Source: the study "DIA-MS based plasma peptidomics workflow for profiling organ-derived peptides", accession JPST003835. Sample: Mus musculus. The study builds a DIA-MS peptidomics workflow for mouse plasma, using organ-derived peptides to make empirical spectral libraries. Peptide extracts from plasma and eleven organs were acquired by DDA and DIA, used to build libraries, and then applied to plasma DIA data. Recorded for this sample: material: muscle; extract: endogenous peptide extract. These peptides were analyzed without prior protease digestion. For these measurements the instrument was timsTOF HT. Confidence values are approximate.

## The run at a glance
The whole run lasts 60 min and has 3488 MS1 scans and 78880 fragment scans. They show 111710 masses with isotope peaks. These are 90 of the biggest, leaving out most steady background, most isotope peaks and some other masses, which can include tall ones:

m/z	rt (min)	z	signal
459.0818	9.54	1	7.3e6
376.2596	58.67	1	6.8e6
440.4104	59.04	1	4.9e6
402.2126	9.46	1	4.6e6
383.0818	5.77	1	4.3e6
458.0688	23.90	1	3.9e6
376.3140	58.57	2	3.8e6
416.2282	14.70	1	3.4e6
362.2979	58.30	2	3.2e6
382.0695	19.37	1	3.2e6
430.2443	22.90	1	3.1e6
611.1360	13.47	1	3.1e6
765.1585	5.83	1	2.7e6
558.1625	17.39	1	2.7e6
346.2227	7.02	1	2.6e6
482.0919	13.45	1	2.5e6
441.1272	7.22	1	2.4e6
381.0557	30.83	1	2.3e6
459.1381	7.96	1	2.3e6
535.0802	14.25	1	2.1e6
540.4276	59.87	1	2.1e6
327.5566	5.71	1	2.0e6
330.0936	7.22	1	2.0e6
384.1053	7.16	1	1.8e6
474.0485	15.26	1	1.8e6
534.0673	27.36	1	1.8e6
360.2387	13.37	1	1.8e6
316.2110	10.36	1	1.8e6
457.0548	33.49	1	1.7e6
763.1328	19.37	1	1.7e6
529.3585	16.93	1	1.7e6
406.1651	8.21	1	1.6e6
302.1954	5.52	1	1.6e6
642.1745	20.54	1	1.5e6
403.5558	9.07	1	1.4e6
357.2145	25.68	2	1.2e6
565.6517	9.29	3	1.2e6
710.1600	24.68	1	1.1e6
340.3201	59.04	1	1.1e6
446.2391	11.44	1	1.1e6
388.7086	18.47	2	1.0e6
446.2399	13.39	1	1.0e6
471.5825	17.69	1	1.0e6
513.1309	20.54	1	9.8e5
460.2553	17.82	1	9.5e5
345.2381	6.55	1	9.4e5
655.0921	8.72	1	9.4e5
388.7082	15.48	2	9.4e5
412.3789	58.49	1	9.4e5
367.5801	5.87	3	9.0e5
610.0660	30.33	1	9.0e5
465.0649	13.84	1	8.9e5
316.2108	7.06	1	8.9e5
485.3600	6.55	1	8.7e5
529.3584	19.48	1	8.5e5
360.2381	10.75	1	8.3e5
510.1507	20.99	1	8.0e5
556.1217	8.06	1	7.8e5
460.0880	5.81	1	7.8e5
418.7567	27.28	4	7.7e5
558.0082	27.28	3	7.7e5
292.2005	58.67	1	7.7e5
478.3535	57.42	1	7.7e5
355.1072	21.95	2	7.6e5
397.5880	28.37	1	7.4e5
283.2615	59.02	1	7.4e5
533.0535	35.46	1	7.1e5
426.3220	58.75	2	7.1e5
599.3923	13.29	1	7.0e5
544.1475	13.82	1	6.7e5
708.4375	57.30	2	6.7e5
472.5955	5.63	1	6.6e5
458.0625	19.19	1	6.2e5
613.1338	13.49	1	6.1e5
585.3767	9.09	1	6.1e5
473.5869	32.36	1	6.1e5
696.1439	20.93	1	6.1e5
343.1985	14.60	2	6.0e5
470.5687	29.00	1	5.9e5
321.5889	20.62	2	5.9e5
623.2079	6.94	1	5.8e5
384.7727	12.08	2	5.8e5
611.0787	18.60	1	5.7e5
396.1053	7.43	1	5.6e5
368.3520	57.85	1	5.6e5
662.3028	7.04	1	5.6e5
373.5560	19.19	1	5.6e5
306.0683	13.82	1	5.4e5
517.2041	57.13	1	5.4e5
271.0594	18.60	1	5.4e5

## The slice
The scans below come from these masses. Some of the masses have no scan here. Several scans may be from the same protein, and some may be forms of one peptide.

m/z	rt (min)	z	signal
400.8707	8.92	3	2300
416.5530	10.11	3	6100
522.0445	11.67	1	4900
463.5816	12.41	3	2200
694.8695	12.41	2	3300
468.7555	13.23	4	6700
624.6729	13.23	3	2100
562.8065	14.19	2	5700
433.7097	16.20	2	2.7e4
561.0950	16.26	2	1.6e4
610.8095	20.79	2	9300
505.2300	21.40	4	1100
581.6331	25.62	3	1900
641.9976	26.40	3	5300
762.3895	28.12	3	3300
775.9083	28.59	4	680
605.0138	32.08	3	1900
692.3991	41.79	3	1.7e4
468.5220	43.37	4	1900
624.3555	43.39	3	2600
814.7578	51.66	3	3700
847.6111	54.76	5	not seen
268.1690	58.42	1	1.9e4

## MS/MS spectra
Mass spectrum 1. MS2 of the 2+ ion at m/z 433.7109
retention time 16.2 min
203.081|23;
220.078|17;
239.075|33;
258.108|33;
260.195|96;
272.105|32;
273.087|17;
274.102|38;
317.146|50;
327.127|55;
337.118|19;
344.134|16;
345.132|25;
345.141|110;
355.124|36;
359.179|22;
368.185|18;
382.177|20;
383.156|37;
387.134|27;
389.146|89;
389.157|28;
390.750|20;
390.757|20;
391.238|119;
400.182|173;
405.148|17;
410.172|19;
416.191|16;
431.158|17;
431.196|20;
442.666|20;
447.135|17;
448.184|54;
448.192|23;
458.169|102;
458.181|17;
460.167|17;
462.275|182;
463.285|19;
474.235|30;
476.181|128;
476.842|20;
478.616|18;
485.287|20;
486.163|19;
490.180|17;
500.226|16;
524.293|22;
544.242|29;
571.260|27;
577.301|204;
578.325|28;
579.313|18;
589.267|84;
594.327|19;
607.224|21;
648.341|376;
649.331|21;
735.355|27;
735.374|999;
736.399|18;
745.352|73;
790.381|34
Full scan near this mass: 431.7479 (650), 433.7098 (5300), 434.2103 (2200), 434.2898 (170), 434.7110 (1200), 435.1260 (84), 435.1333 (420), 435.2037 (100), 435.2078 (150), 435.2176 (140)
Leading candidate: MSADAMLK - fairly high
Source protein: Troponin I, fast skeletal muscle (Tnni2, P13412)
Fragment matches: 258.108 ADA internal, 260.195 y2, 272.105 b3-H2O, 274.102 SAD internal, 345.141 SADA internal, 359.179 y7-H2O 2+, 368.185 y7 2+, 387.134 b4-H2O, 391.238 y3, 405.148 b4, 431.196 DAML internal, 448.184 a5, 458.169 b5-H2O, 462.275 y4, 476.181 b5, 577.301 y5, 607.224 b6, 648.341 y6, 735.374 y7

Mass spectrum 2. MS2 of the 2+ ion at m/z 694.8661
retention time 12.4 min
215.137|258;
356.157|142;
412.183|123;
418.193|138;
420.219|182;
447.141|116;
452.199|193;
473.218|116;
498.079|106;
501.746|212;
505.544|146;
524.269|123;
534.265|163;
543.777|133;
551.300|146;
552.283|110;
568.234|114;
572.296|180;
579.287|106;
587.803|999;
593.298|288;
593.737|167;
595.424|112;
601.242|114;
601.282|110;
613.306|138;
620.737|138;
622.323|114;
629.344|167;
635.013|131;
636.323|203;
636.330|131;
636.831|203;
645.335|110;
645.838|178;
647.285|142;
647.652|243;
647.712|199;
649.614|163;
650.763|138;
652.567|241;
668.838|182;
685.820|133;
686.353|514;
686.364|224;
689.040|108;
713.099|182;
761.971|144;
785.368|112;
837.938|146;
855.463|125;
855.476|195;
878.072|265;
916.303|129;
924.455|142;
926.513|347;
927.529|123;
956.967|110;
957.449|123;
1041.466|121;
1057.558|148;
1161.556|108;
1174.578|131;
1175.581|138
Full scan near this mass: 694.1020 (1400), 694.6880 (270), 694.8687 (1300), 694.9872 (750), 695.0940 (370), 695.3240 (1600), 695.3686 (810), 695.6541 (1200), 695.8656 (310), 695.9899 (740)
Leading candidate: KGNYAERVGAGAPV - fairly high
Source protein: Histone H2A type 2-A (Hist2h2aa1, Q6GSS7) (or a close relative)
Fragment matches: 215.137 y2, 534.265 b5, 543.777 b11-NH3 2+, 552.283 b11 2+, 579.287 b12-NH3 2+, 587.803 b12 2+, 593.298 y12-H2O 2+, 636.330 b13 2+, 636.831 b13 2+ isotope, 686.353 prec-NH3 2+, 855.463 y9, 926.513 y10, 1174.578 b12, 1175.581 b12 isotope

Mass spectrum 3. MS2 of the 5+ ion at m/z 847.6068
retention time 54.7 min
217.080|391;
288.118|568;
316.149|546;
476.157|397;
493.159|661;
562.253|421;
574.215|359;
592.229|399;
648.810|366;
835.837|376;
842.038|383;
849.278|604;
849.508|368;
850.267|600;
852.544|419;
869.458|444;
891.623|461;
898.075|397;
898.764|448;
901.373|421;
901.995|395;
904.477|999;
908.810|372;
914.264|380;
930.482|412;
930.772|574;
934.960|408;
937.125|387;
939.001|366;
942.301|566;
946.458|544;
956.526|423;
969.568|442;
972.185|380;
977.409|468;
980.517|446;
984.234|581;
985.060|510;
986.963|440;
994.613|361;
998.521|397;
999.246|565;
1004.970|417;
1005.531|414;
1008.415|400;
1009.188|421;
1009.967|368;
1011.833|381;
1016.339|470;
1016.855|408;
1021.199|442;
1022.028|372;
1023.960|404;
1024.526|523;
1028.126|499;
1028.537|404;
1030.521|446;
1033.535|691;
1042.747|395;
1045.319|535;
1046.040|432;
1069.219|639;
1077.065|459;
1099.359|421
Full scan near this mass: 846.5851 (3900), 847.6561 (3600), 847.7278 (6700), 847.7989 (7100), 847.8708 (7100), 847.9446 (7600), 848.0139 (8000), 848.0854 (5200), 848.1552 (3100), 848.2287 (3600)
Leading candidate: not identified

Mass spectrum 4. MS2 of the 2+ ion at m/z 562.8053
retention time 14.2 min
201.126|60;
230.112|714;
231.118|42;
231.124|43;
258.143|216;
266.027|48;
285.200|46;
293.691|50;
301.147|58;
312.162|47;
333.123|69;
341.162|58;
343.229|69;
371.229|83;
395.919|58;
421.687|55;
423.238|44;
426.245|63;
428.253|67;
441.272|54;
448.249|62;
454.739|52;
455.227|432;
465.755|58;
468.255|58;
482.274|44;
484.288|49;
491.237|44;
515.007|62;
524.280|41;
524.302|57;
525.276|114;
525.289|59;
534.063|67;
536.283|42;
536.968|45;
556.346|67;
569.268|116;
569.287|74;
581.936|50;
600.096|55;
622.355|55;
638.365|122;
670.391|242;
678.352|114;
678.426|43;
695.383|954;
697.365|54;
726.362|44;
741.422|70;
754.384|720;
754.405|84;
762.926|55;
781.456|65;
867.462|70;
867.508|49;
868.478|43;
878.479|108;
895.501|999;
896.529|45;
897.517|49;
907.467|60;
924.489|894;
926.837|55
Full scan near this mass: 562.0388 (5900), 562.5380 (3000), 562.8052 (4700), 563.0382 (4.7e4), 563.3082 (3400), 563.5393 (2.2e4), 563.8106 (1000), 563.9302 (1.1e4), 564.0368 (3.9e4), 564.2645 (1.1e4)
Leading candidate: SIGLGKNPGAPN - high
Source protein: Sarcalumenin (Srl, Q7TQ48)
Fragment matches: 201.126 b2, 230.112 y2, 231.118 y2 isotope, 258.143 b3, 301.147 y3, 371.229 b4, 428.253 b5, 448.249 b10 2+, 455.227 y5, 556.346 b6, 569.268 y6, 670.391 b7, 697.365 y7, 754.384 y8, 867.462 y9, 867.508 a10, 878.479 b10-NH3, 895.501 b10, 907.467 y10-NH3, 924.489 y10

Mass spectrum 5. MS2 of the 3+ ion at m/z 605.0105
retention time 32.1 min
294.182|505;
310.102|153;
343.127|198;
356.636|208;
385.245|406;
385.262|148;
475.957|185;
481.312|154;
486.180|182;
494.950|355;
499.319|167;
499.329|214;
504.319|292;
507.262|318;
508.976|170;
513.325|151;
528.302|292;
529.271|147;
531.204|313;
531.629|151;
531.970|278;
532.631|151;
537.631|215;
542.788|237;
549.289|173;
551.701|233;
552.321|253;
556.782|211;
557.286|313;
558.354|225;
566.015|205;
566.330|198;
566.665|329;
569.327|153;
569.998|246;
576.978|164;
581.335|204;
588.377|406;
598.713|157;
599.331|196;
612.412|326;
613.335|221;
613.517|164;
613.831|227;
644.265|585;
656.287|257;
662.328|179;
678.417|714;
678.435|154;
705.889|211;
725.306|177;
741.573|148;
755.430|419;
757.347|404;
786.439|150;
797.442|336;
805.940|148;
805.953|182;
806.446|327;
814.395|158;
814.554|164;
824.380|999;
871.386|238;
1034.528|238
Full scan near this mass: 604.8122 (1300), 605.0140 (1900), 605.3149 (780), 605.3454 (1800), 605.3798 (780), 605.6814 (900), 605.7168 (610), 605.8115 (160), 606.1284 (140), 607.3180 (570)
Leading candidate: RNDEELNKLLGKVTIA - high
Source protein: Histone H2A type 2-A (Hist2h2aa1, Q6GSS7) (or a close relative)
Fragment matches: 385.245 y4-H2O, 556.782 b9 2+, 588.377 y6, 599.331 prec-NH3 3+, 613.335 b10 2+, 644.265 b5, 705.889 b12 2+, 755.430 b13 2+, 757.347 b6, 797.442 b14-NH3 2+, 805.953 b14 2+, 814.554 y8, 871.386 b7

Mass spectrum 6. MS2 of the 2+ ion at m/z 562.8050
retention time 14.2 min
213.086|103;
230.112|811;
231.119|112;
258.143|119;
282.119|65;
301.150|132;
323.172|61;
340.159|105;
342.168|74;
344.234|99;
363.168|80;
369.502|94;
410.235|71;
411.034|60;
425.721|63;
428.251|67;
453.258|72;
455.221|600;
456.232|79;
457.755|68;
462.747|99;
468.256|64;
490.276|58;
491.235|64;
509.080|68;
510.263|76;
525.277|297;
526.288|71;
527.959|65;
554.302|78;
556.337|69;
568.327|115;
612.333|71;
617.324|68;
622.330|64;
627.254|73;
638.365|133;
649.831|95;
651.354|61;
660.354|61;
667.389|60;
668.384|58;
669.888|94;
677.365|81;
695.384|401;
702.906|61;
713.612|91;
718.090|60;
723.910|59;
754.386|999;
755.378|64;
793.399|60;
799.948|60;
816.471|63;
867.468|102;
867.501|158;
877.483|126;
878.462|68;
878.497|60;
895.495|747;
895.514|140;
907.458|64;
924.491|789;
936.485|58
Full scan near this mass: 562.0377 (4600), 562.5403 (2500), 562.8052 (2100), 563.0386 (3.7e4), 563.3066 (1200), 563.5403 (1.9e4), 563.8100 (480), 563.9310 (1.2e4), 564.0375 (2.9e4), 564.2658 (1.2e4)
Same precursor as scan 4 and at about the same time. The peaks in common include that scan's b6, b10, y2, y3, y5, y8, y9 and y10.
Leading candidate: SIGLGKNPGAPN - high
Source protein: Sarcalumenin (Srl, Q7TQ48)
Fragment matches: 213.086 y2-NH3, 230.112 y2, 258.143 b3, 301.150 y3, 323.172 PGAP internal, 340.159 y4-H2O, 410.235 b5-H2O, 425.721 y9-NH3 2+, 428.251 b5, 455.221 y5, 462.747 y10 2+, 554.302 prec-NH3 2+, 556.337 b6, 754.386 y8, 867.468 y9, 867.501 a10, 877.483 b10-H2O, 878.462 b10-NH3, 895.495 b10, 907.458 y10-NH3, 924.491 y10

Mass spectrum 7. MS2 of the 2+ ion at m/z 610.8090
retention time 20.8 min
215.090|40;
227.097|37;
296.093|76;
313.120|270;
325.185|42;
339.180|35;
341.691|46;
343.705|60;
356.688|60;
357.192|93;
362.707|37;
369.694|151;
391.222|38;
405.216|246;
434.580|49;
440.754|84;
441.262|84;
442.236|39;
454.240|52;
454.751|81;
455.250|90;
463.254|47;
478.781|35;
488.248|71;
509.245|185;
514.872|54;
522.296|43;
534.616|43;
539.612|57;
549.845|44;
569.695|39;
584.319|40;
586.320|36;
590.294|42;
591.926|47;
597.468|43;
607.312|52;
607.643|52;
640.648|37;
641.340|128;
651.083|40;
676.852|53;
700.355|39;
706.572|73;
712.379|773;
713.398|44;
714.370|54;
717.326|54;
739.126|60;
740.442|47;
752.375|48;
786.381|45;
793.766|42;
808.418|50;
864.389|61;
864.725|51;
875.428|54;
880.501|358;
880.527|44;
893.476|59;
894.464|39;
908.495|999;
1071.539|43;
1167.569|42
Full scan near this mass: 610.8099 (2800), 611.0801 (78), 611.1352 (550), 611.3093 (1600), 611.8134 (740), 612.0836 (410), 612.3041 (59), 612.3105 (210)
Leading candidate: AERVGAGAPVYM - high
Source protein: Histone H2A type 2-A (Hist2h2aa1, Q6GSS7) (or a close relative)
Fragment matches: 313.120 y2, 325.185 GAPV internal, 339.180 b3-H2O, 356.688 b8 2+, 357.192 b3, 405.216 b9 2+, 454.751 b10 2+, 455.250 b10 2+ isotope, 509.245 y4, 584.319 b6, 641.340 b7, 712.379 b8, 880.501 a10, 908.495 b10, 1071.539 b11

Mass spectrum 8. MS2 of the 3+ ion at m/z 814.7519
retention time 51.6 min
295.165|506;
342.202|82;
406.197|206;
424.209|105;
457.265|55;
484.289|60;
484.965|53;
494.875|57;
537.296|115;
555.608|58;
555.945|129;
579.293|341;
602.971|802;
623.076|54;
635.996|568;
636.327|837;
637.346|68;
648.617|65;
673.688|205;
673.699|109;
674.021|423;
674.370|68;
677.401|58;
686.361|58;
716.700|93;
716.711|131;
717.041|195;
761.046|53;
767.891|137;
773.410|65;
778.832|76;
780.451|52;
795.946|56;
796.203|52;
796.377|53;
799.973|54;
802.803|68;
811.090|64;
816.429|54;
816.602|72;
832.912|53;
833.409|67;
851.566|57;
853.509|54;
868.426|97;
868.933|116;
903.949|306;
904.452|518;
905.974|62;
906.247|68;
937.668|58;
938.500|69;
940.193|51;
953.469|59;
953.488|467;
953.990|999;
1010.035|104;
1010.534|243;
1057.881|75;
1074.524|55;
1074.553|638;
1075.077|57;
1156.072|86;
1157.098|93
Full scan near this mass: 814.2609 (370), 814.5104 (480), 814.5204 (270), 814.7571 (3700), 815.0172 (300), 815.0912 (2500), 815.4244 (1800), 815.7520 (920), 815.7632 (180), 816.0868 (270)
Leading candidate: KGNYAERVGAGAPVYMAAVLEYL - fairly high
Source protein: Histone H2A type 2-A (Hist2h2aa1, Q6GSS7) (or a close relative)
Fragment matches: 295.165 y2, 342.202 VLE internal, 406.197 y3-H2O, 424.209 y3, 537.296 y4, 579.293 b12-NH3 2+, 636.327 b13 2+, 832.912 b16 2+, 833.409 b16 2+ isotope, 868.426 b17 2+, 868.933 b17 2+ isotope, 903.949 b18 2+, 904.452 b18 2+ isotope, 953.488 b19 2+, 953.990 b19 2+ isotope, 1010.035 b20 2+, 1010.534 b20 2+ isotope, 1074.553 b21 2+, 1156.072 b22 2+

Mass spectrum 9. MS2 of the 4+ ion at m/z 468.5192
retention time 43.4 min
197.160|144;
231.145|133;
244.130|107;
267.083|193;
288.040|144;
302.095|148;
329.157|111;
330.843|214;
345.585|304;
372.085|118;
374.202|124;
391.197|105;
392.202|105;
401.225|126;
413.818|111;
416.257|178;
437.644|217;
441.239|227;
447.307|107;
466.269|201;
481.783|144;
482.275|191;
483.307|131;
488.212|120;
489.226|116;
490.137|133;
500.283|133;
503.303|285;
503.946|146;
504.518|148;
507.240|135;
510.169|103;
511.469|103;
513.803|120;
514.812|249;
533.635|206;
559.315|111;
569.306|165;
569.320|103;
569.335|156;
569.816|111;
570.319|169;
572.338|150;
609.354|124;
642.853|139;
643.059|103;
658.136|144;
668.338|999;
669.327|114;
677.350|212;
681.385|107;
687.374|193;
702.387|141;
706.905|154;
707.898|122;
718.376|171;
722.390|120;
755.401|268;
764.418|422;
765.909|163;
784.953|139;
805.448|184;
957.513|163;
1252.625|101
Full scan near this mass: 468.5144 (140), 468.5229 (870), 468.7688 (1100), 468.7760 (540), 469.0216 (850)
Leading candidate: PRIDADLKLDFKDVLL - fairly high
Source protein: GMP reductase 1 (Gmpr, Q9DCZ1)
Fragment matches: 391.197 DFK internal, 481.783 y8 2+, 482.275 b4, 569.320 b10 2+, 642.853 b11 2+, 668.338 b6, 706.905 b12 2+, 755.401 b13-H2O 2+, 764.418 b13 2+, 805.448 b14-NH3 2+

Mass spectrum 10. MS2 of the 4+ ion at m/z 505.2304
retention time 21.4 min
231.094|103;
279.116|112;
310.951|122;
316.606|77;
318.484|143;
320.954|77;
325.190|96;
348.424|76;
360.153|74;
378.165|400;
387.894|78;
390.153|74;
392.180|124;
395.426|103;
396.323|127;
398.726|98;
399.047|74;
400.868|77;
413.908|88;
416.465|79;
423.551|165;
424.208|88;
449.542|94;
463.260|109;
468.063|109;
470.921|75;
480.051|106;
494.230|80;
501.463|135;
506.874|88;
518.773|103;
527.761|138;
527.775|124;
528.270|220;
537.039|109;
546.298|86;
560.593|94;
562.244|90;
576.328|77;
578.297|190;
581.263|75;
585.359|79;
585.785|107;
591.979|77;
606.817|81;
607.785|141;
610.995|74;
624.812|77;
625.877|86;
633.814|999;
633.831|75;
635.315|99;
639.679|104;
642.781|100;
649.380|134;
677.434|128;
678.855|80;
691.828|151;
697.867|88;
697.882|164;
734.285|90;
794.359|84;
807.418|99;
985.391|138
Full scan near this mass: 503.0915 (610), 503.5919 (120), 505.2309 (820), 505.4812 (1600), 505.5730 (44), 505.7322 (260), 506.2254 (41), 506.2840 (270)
Leading candidate: TEFMENCALDSFLRLND - low
Source protein: Ephrin type-B receptor 3 (Ephb3, P54754), if the peptide is right
Fragment matches: 231.094 b2, 360.153 b3-H2O, 378.165 b3, 624.812 y11-H2O 2+, 633.814 y11 2+, 734.285 b6-H2O

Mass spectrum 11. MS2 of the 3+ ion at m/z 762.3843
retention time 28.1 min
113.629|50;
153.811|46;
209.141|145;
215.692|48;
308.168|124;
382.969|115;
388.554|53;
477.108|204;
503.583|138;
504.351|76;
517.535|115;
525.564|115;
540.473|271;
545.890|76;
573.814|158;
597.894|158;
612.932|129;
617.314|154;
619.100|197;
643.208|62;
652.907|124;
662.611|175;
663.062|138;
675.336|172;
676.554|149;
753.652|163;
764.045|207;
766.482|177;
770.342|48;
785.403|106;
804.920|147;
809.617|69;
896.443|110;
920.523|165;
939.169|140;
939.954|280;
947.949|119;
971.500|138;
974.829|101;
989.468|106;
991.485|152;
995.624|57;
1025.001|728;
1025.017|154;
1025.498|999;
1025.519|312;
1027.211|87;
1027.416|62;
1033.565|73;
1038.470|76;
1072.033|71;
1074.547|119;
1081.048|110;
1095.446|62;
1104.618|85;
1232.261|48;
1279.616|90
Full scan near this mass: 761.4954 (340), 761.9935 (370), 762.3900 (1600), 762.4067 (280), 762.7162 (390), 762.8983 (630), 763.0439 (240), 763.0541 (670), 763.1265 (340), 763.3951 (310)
Leading candidate: HVAVSSGSGQNDLERMSRILE - fairly high
Source protein: GMP reductase 1 (Gmpr, Q9DCZ1)
Fragment matches: 209.141 a2, 308.168 b3, 573.814 y9 2+, 896.443 y16 2+, 939.954 y17 2+, 947.949 b18-NH3 2+, 989.468 y18 2+, 1025.001 y19 2+, 1025.498 y19 2+ isotope, 1033.565 y8, 1074.547 y20 2+

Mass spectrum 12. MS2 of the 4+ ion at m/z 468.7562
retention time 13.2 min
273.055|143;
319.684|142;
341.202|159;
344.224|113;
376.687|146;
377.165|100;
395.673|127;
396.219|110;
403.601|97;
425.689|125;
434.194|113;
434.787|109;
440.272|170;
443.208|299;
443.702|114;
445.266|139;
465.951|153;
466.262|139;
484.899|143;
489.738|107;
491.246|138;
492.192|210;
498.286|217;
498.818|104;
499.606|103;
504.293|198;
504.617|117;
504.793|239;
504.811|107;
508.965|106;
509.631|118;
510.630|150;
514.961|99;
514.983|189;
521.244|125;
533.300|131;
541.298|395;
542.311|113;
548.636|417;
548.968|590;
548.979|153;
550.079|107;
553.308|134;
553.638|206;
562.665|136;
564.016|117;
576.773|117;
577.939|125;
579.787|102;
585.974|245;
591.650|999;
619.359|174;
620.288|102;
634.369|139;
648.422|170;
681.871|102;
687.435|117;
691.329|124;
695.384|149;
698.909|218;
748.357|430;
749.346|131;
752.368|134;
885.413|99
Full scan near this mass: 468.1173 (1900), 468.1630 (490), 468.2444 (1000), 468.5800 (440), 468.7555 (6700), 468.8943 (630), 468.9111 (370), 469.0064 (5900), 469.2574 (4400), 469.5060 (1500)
Leading candidate: VEFTRILKHGAKDKDD - high
Source protein: Myosin regulatory light polypeptide 9 (Myl9, Q9CQ19)
Fragment matches: 377.165 y3, 434.194 y8-H2O 2+, 443.208 y8 2+, 492.192 y4, 499.606 y13 3+, 548.636 y14 3+, 548.968 y14 3+ isotope, 591.650 y15 3+, 620.288 y5, 691.329 y6, 748.357 y7, 885.413 y8

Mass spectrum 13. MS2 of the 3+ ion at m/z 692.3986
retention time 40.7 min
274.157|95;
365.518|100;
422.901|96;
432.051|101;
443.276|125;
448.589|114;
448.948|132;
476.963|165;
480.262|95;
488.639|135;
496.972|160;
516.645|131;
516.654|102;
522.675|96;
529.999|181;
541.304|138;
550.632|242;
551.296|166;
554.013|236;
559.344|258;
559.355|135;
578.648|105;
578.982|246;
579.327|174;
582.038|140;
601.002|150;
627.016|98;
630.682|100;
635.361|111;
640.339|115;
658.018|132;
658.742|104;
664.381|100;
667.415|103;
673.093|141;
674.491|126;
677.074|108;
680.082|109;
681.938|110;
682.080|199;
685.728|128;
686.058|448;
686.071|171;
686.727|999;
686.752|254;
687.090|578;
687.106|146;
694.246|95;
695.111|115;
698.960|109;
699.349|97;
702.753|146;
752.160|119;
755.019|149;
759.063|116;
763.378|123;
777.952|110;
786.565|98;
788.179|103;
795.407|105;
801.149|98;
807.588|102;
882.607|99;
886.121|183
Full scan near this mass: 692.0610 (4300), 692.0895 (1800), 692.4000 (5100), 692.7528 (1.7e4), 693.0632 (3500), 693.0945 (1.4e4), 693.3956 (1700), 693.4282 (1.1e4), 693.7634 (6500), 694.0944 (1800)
Leading candidate: unassigned

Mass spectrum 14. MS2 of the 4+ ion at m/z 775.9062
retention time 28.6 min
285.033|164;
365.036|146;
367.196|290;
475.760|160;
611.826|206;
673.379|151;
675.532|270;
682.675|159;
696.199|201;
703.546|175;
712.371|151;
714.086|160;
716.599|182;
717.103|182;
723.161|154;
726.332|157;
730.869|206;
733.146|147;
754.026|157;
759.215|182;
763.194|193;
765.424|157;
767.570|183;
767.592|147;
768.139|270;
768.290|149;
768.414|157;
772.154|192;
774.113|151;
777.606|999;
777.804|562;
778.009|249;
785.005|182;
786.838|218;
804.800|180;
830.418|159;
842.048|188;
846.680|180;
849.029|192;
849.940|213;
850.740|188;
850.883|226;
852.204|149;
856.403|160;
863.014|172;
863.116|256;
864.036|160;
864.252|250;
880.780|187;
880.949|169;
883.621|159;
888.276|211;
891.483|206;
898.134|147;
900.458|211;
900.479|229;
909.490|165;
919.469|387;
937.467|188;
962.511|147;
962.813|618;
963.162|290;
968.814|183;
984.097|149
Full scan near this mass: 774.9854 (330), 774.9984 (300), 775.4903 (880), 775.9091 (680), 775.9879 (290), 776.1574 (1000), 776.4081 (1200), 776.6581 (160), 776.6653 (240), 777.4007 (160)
Leading candidate: none found

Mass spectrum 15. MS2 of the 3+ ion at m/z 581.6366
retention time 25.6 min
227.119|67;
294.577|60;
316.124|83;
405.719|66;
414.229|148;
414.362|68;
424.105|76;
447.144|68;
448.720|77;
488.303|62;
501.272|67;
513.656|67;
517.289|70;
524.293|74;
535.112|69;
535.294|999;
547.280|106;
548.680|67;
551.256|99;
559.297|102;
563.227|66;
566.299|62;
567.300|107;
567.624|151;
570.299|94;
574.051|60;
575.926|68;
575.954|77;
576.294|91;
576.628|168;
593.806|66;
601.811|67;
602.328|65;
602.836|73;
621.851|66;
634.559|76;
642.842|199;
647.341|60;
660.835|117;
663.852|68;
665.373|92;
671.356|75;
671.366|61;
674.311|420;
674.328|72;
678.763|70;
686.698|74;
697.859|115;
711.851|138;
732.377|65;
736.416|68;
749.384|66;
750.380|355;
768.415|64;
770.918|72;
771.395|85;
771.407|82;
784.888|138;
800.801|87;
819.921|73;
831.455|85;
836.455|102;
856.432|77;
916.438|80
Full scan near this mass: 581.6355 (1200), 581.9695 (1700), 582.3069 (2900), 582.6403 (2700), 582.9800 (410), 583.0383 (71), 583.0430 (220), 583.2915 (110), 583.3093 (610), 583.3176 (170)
Leading candidate: SRSEVDLERTFTFR - high
Source protein: GMP reductase 1 (Gmpr, Q9DCZ1)
Fragment matches: 405.719 y6-NH3 2+, 414.229 y6 2+, 535.294 y8 2+, 570.299 y4, 575.954 prec-NH3 3+, 576.294 prec-NH3 3+ isotope, 576.628 prec-NH3 3+ 2nd isotope, 660.835 b11 2+, 671.356 y5, 674.311 b6, 697.859 y11-H2O 2+, 750.380 y12 2+, 784.888 b13 2+, 819.921 y13-NH3 2+, 916.438 b8

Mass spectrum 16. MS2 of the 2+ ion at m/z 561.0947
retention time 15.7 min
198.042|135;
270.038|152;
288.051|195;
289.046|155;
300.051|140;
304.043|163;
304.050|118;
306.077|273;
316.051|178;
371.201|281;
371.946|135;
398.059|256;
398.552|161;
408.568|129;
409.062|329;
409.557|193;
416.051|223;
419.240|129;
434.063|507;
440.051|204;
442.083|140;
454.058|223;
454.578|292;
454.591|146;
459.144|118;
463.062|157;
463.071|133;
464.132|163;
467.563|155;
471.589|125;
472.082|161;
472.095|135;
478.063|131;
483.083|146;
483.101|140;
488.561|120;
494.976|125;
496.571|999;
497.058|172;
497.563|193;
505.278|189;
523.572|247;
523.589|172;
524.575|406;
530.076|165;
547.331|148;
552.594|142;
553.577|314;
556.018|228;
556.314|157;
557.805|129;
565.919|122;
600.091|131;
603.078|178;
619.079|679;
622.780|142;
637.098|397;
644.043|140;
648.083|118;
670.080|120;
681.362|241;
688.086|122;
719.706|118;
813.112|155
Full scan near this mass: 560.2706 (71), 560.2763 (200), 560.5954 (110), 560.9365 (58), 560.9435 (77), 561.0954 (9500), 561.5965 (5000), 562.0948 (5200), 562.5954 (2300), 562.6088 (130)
Leading candidate: no reliable match

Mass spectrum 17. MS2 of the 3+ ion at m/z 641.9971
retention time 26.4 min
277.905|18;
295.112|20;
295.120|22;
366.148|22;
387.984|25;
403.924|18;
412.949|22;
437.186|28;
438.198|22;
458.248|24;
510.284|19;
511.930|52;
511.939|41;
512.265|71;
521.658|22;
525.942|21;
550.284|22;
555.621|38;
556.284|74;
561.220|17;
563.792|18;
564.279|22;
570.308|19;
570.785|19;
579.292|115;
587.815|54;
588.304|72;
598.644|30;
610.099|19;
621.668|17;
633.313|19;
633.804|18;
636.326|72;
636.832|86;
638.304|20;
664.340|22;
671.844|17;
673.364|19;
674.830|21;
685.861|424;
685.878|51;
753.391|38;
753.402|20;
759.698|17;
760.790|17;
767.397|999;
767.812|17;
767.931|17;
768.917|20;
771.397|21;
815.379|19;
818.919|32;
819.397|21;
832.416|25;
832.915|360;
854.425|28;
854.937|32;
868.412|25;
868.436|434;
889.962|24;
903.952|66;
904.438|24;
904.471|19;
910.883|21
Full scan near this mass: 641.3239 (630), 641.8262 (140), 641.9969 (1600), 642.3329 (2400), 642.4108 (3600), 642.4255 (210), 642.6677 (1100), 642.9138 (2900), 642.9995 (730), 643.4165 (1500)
Relative to scan 8, the neutral mass is about 518.26 Da lighter. Recurring here: that scan's b13 2+, b16 2+, b17 2+ and b18 2+.
Leading candidate: KGNYAERVGAGAPVYMAAV - fairly high
Source protein: Histone H2A type 2-A (Hist2h2aa1, Q6GSS7) (or a close relative)
Fragment matches: 295.112 YM internal, 366.148 YMA internal, 437.186 YMAA internal, 579.292 b12-NH3 2+, 636.326 b13 2+, 636.832 b13 2+ isotope, 685.861 b14 2+, 767.397 b15 2+, 819.397 b7, 832.915 b16 2+, 868.436 b17 2+, 903.952 b18 2+

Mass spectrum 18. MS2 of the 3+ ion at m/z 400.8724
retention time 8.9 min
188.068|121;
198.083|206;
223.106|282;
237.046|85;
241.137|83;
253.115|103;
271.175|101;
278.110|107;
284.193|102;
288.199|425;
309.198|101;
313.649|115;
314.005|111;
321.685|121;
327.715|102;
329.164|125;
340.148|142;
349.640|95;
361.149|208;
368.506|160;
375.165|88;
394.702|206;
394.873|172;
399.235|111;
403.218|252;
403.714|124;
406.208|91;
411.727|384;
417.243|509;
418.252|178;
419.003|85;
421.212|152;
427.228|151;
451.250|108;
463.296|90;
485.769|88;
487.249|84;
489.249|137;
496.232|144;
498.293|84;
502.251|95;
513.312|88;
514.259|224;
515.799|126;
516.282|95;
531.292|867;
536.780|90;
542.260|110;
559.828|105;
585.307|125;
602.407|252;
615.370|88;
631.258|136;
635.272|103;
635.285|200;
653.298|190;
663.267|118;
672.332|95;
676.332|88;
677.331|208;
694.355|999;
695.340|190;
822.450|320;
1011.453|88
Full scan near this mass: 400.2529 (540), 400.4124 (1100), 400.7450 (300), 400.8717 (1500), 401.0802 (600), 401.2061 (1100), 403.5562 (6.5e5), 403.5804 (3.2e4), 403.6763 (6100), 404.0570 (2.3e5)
Leading candidate: QSYKYNELR - high
Source protein: Sarcalumenin (Srl, Q7TQ48)
Fragment matches: 271.175 y2-NH3, 288.199 y2, 361.149 b3-H2O, 394.873 prec-H2O 3+, 399.235 y3-H2O, 403.218 y6-NH3 2+, 406.208 KYN internal, 411.727 y6 2+, 417.243 y3, 489.249 b4-H2O, 514.259 y4-NH3, 531.292 y4, 536.780 y8 2+, 542.260 SYKY internal, 653.298 b5-NH3, 676.332 y5-H2O, 677.331 y5-NH3, 694.355 y5, 822.450 y6

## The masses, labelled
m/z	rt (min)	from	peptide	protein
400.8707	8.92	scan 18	QSYKYNELR	Srl
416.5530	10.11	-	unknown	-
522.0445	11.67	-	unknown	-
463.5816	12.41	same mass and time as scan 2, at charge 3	KGNYAERVGAGAPV	Hist2h2aa1 (or a close relative)
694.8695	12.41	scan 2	KGNYAERVGAGAPV	Hist2h2aa1 (or a close relative)
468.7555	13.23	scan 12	VEFTRILKHGAKDKDD	Myl9
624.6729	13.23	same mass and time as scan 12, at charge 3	VEFTRILKHGAKDKDD	Myl9
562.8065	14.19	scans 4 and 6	SIGLGKNPGAPN	Srl
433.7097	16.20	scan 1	MSADAMLK	Tnni2
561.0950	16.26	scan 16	unknown	-
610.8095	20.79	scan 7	AERVGAGAPVYM	Hist2h2aa1 (or a close relative)
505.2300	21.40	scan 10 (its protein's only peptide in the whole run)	TEFMENCALDSFLRLND (uncertain)	Ephb3, if the peptide is right (rests on one peptide)
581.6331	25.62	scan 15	SRSEVDLERTFTFR	Gmpr
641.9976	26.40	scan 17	KGNYAERVGAGAPVYMAAV	Hist2h2aa1 (or a close relative)
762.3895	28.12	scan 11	HVAVSSGSGQNDLERMSRILE	Gmpr
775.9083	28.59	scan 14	unknown	-
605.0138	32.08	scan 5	RNDEELNKLLGKVTIA	Hist2h2aa1 (or a close relative)
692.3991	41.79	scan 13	unknown	-
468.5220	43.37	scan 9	PRIDADLKLDFKDVLL	Gmpr
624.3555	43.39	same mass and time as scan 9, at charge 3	PRIDADLKLDFKDVLL	Gmpr
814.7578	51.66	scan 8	KGNYAERVGAGAPVYMAAVLEYL	Hist2h2aa1 (or a close relative)
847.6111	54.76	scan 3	unknown	-
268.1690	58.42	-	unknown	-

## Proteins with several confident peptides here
- Scans 2, 5, 7, 8 and 17: 5 peptides of Histone H2A type 2-A (Hist2h2aa1, Q6GSS7). These scans cover residues 37-59 and 89-104 of its 130 residues. Each could also come from a close relative.
- Scans 4, 6 and 18: 2 peptides of Sarcalumenin (Srl, Q7TQ48). These scans cover residues 72-80 and 444-455 of its 472 residues.
- Scans 9, 11 and 15: 3 peptides of GMP reductase 1 (Gmpr, Q9DCZ1). These scans cover residues 2-17, 26-39 and 98-118 of its 345 residues.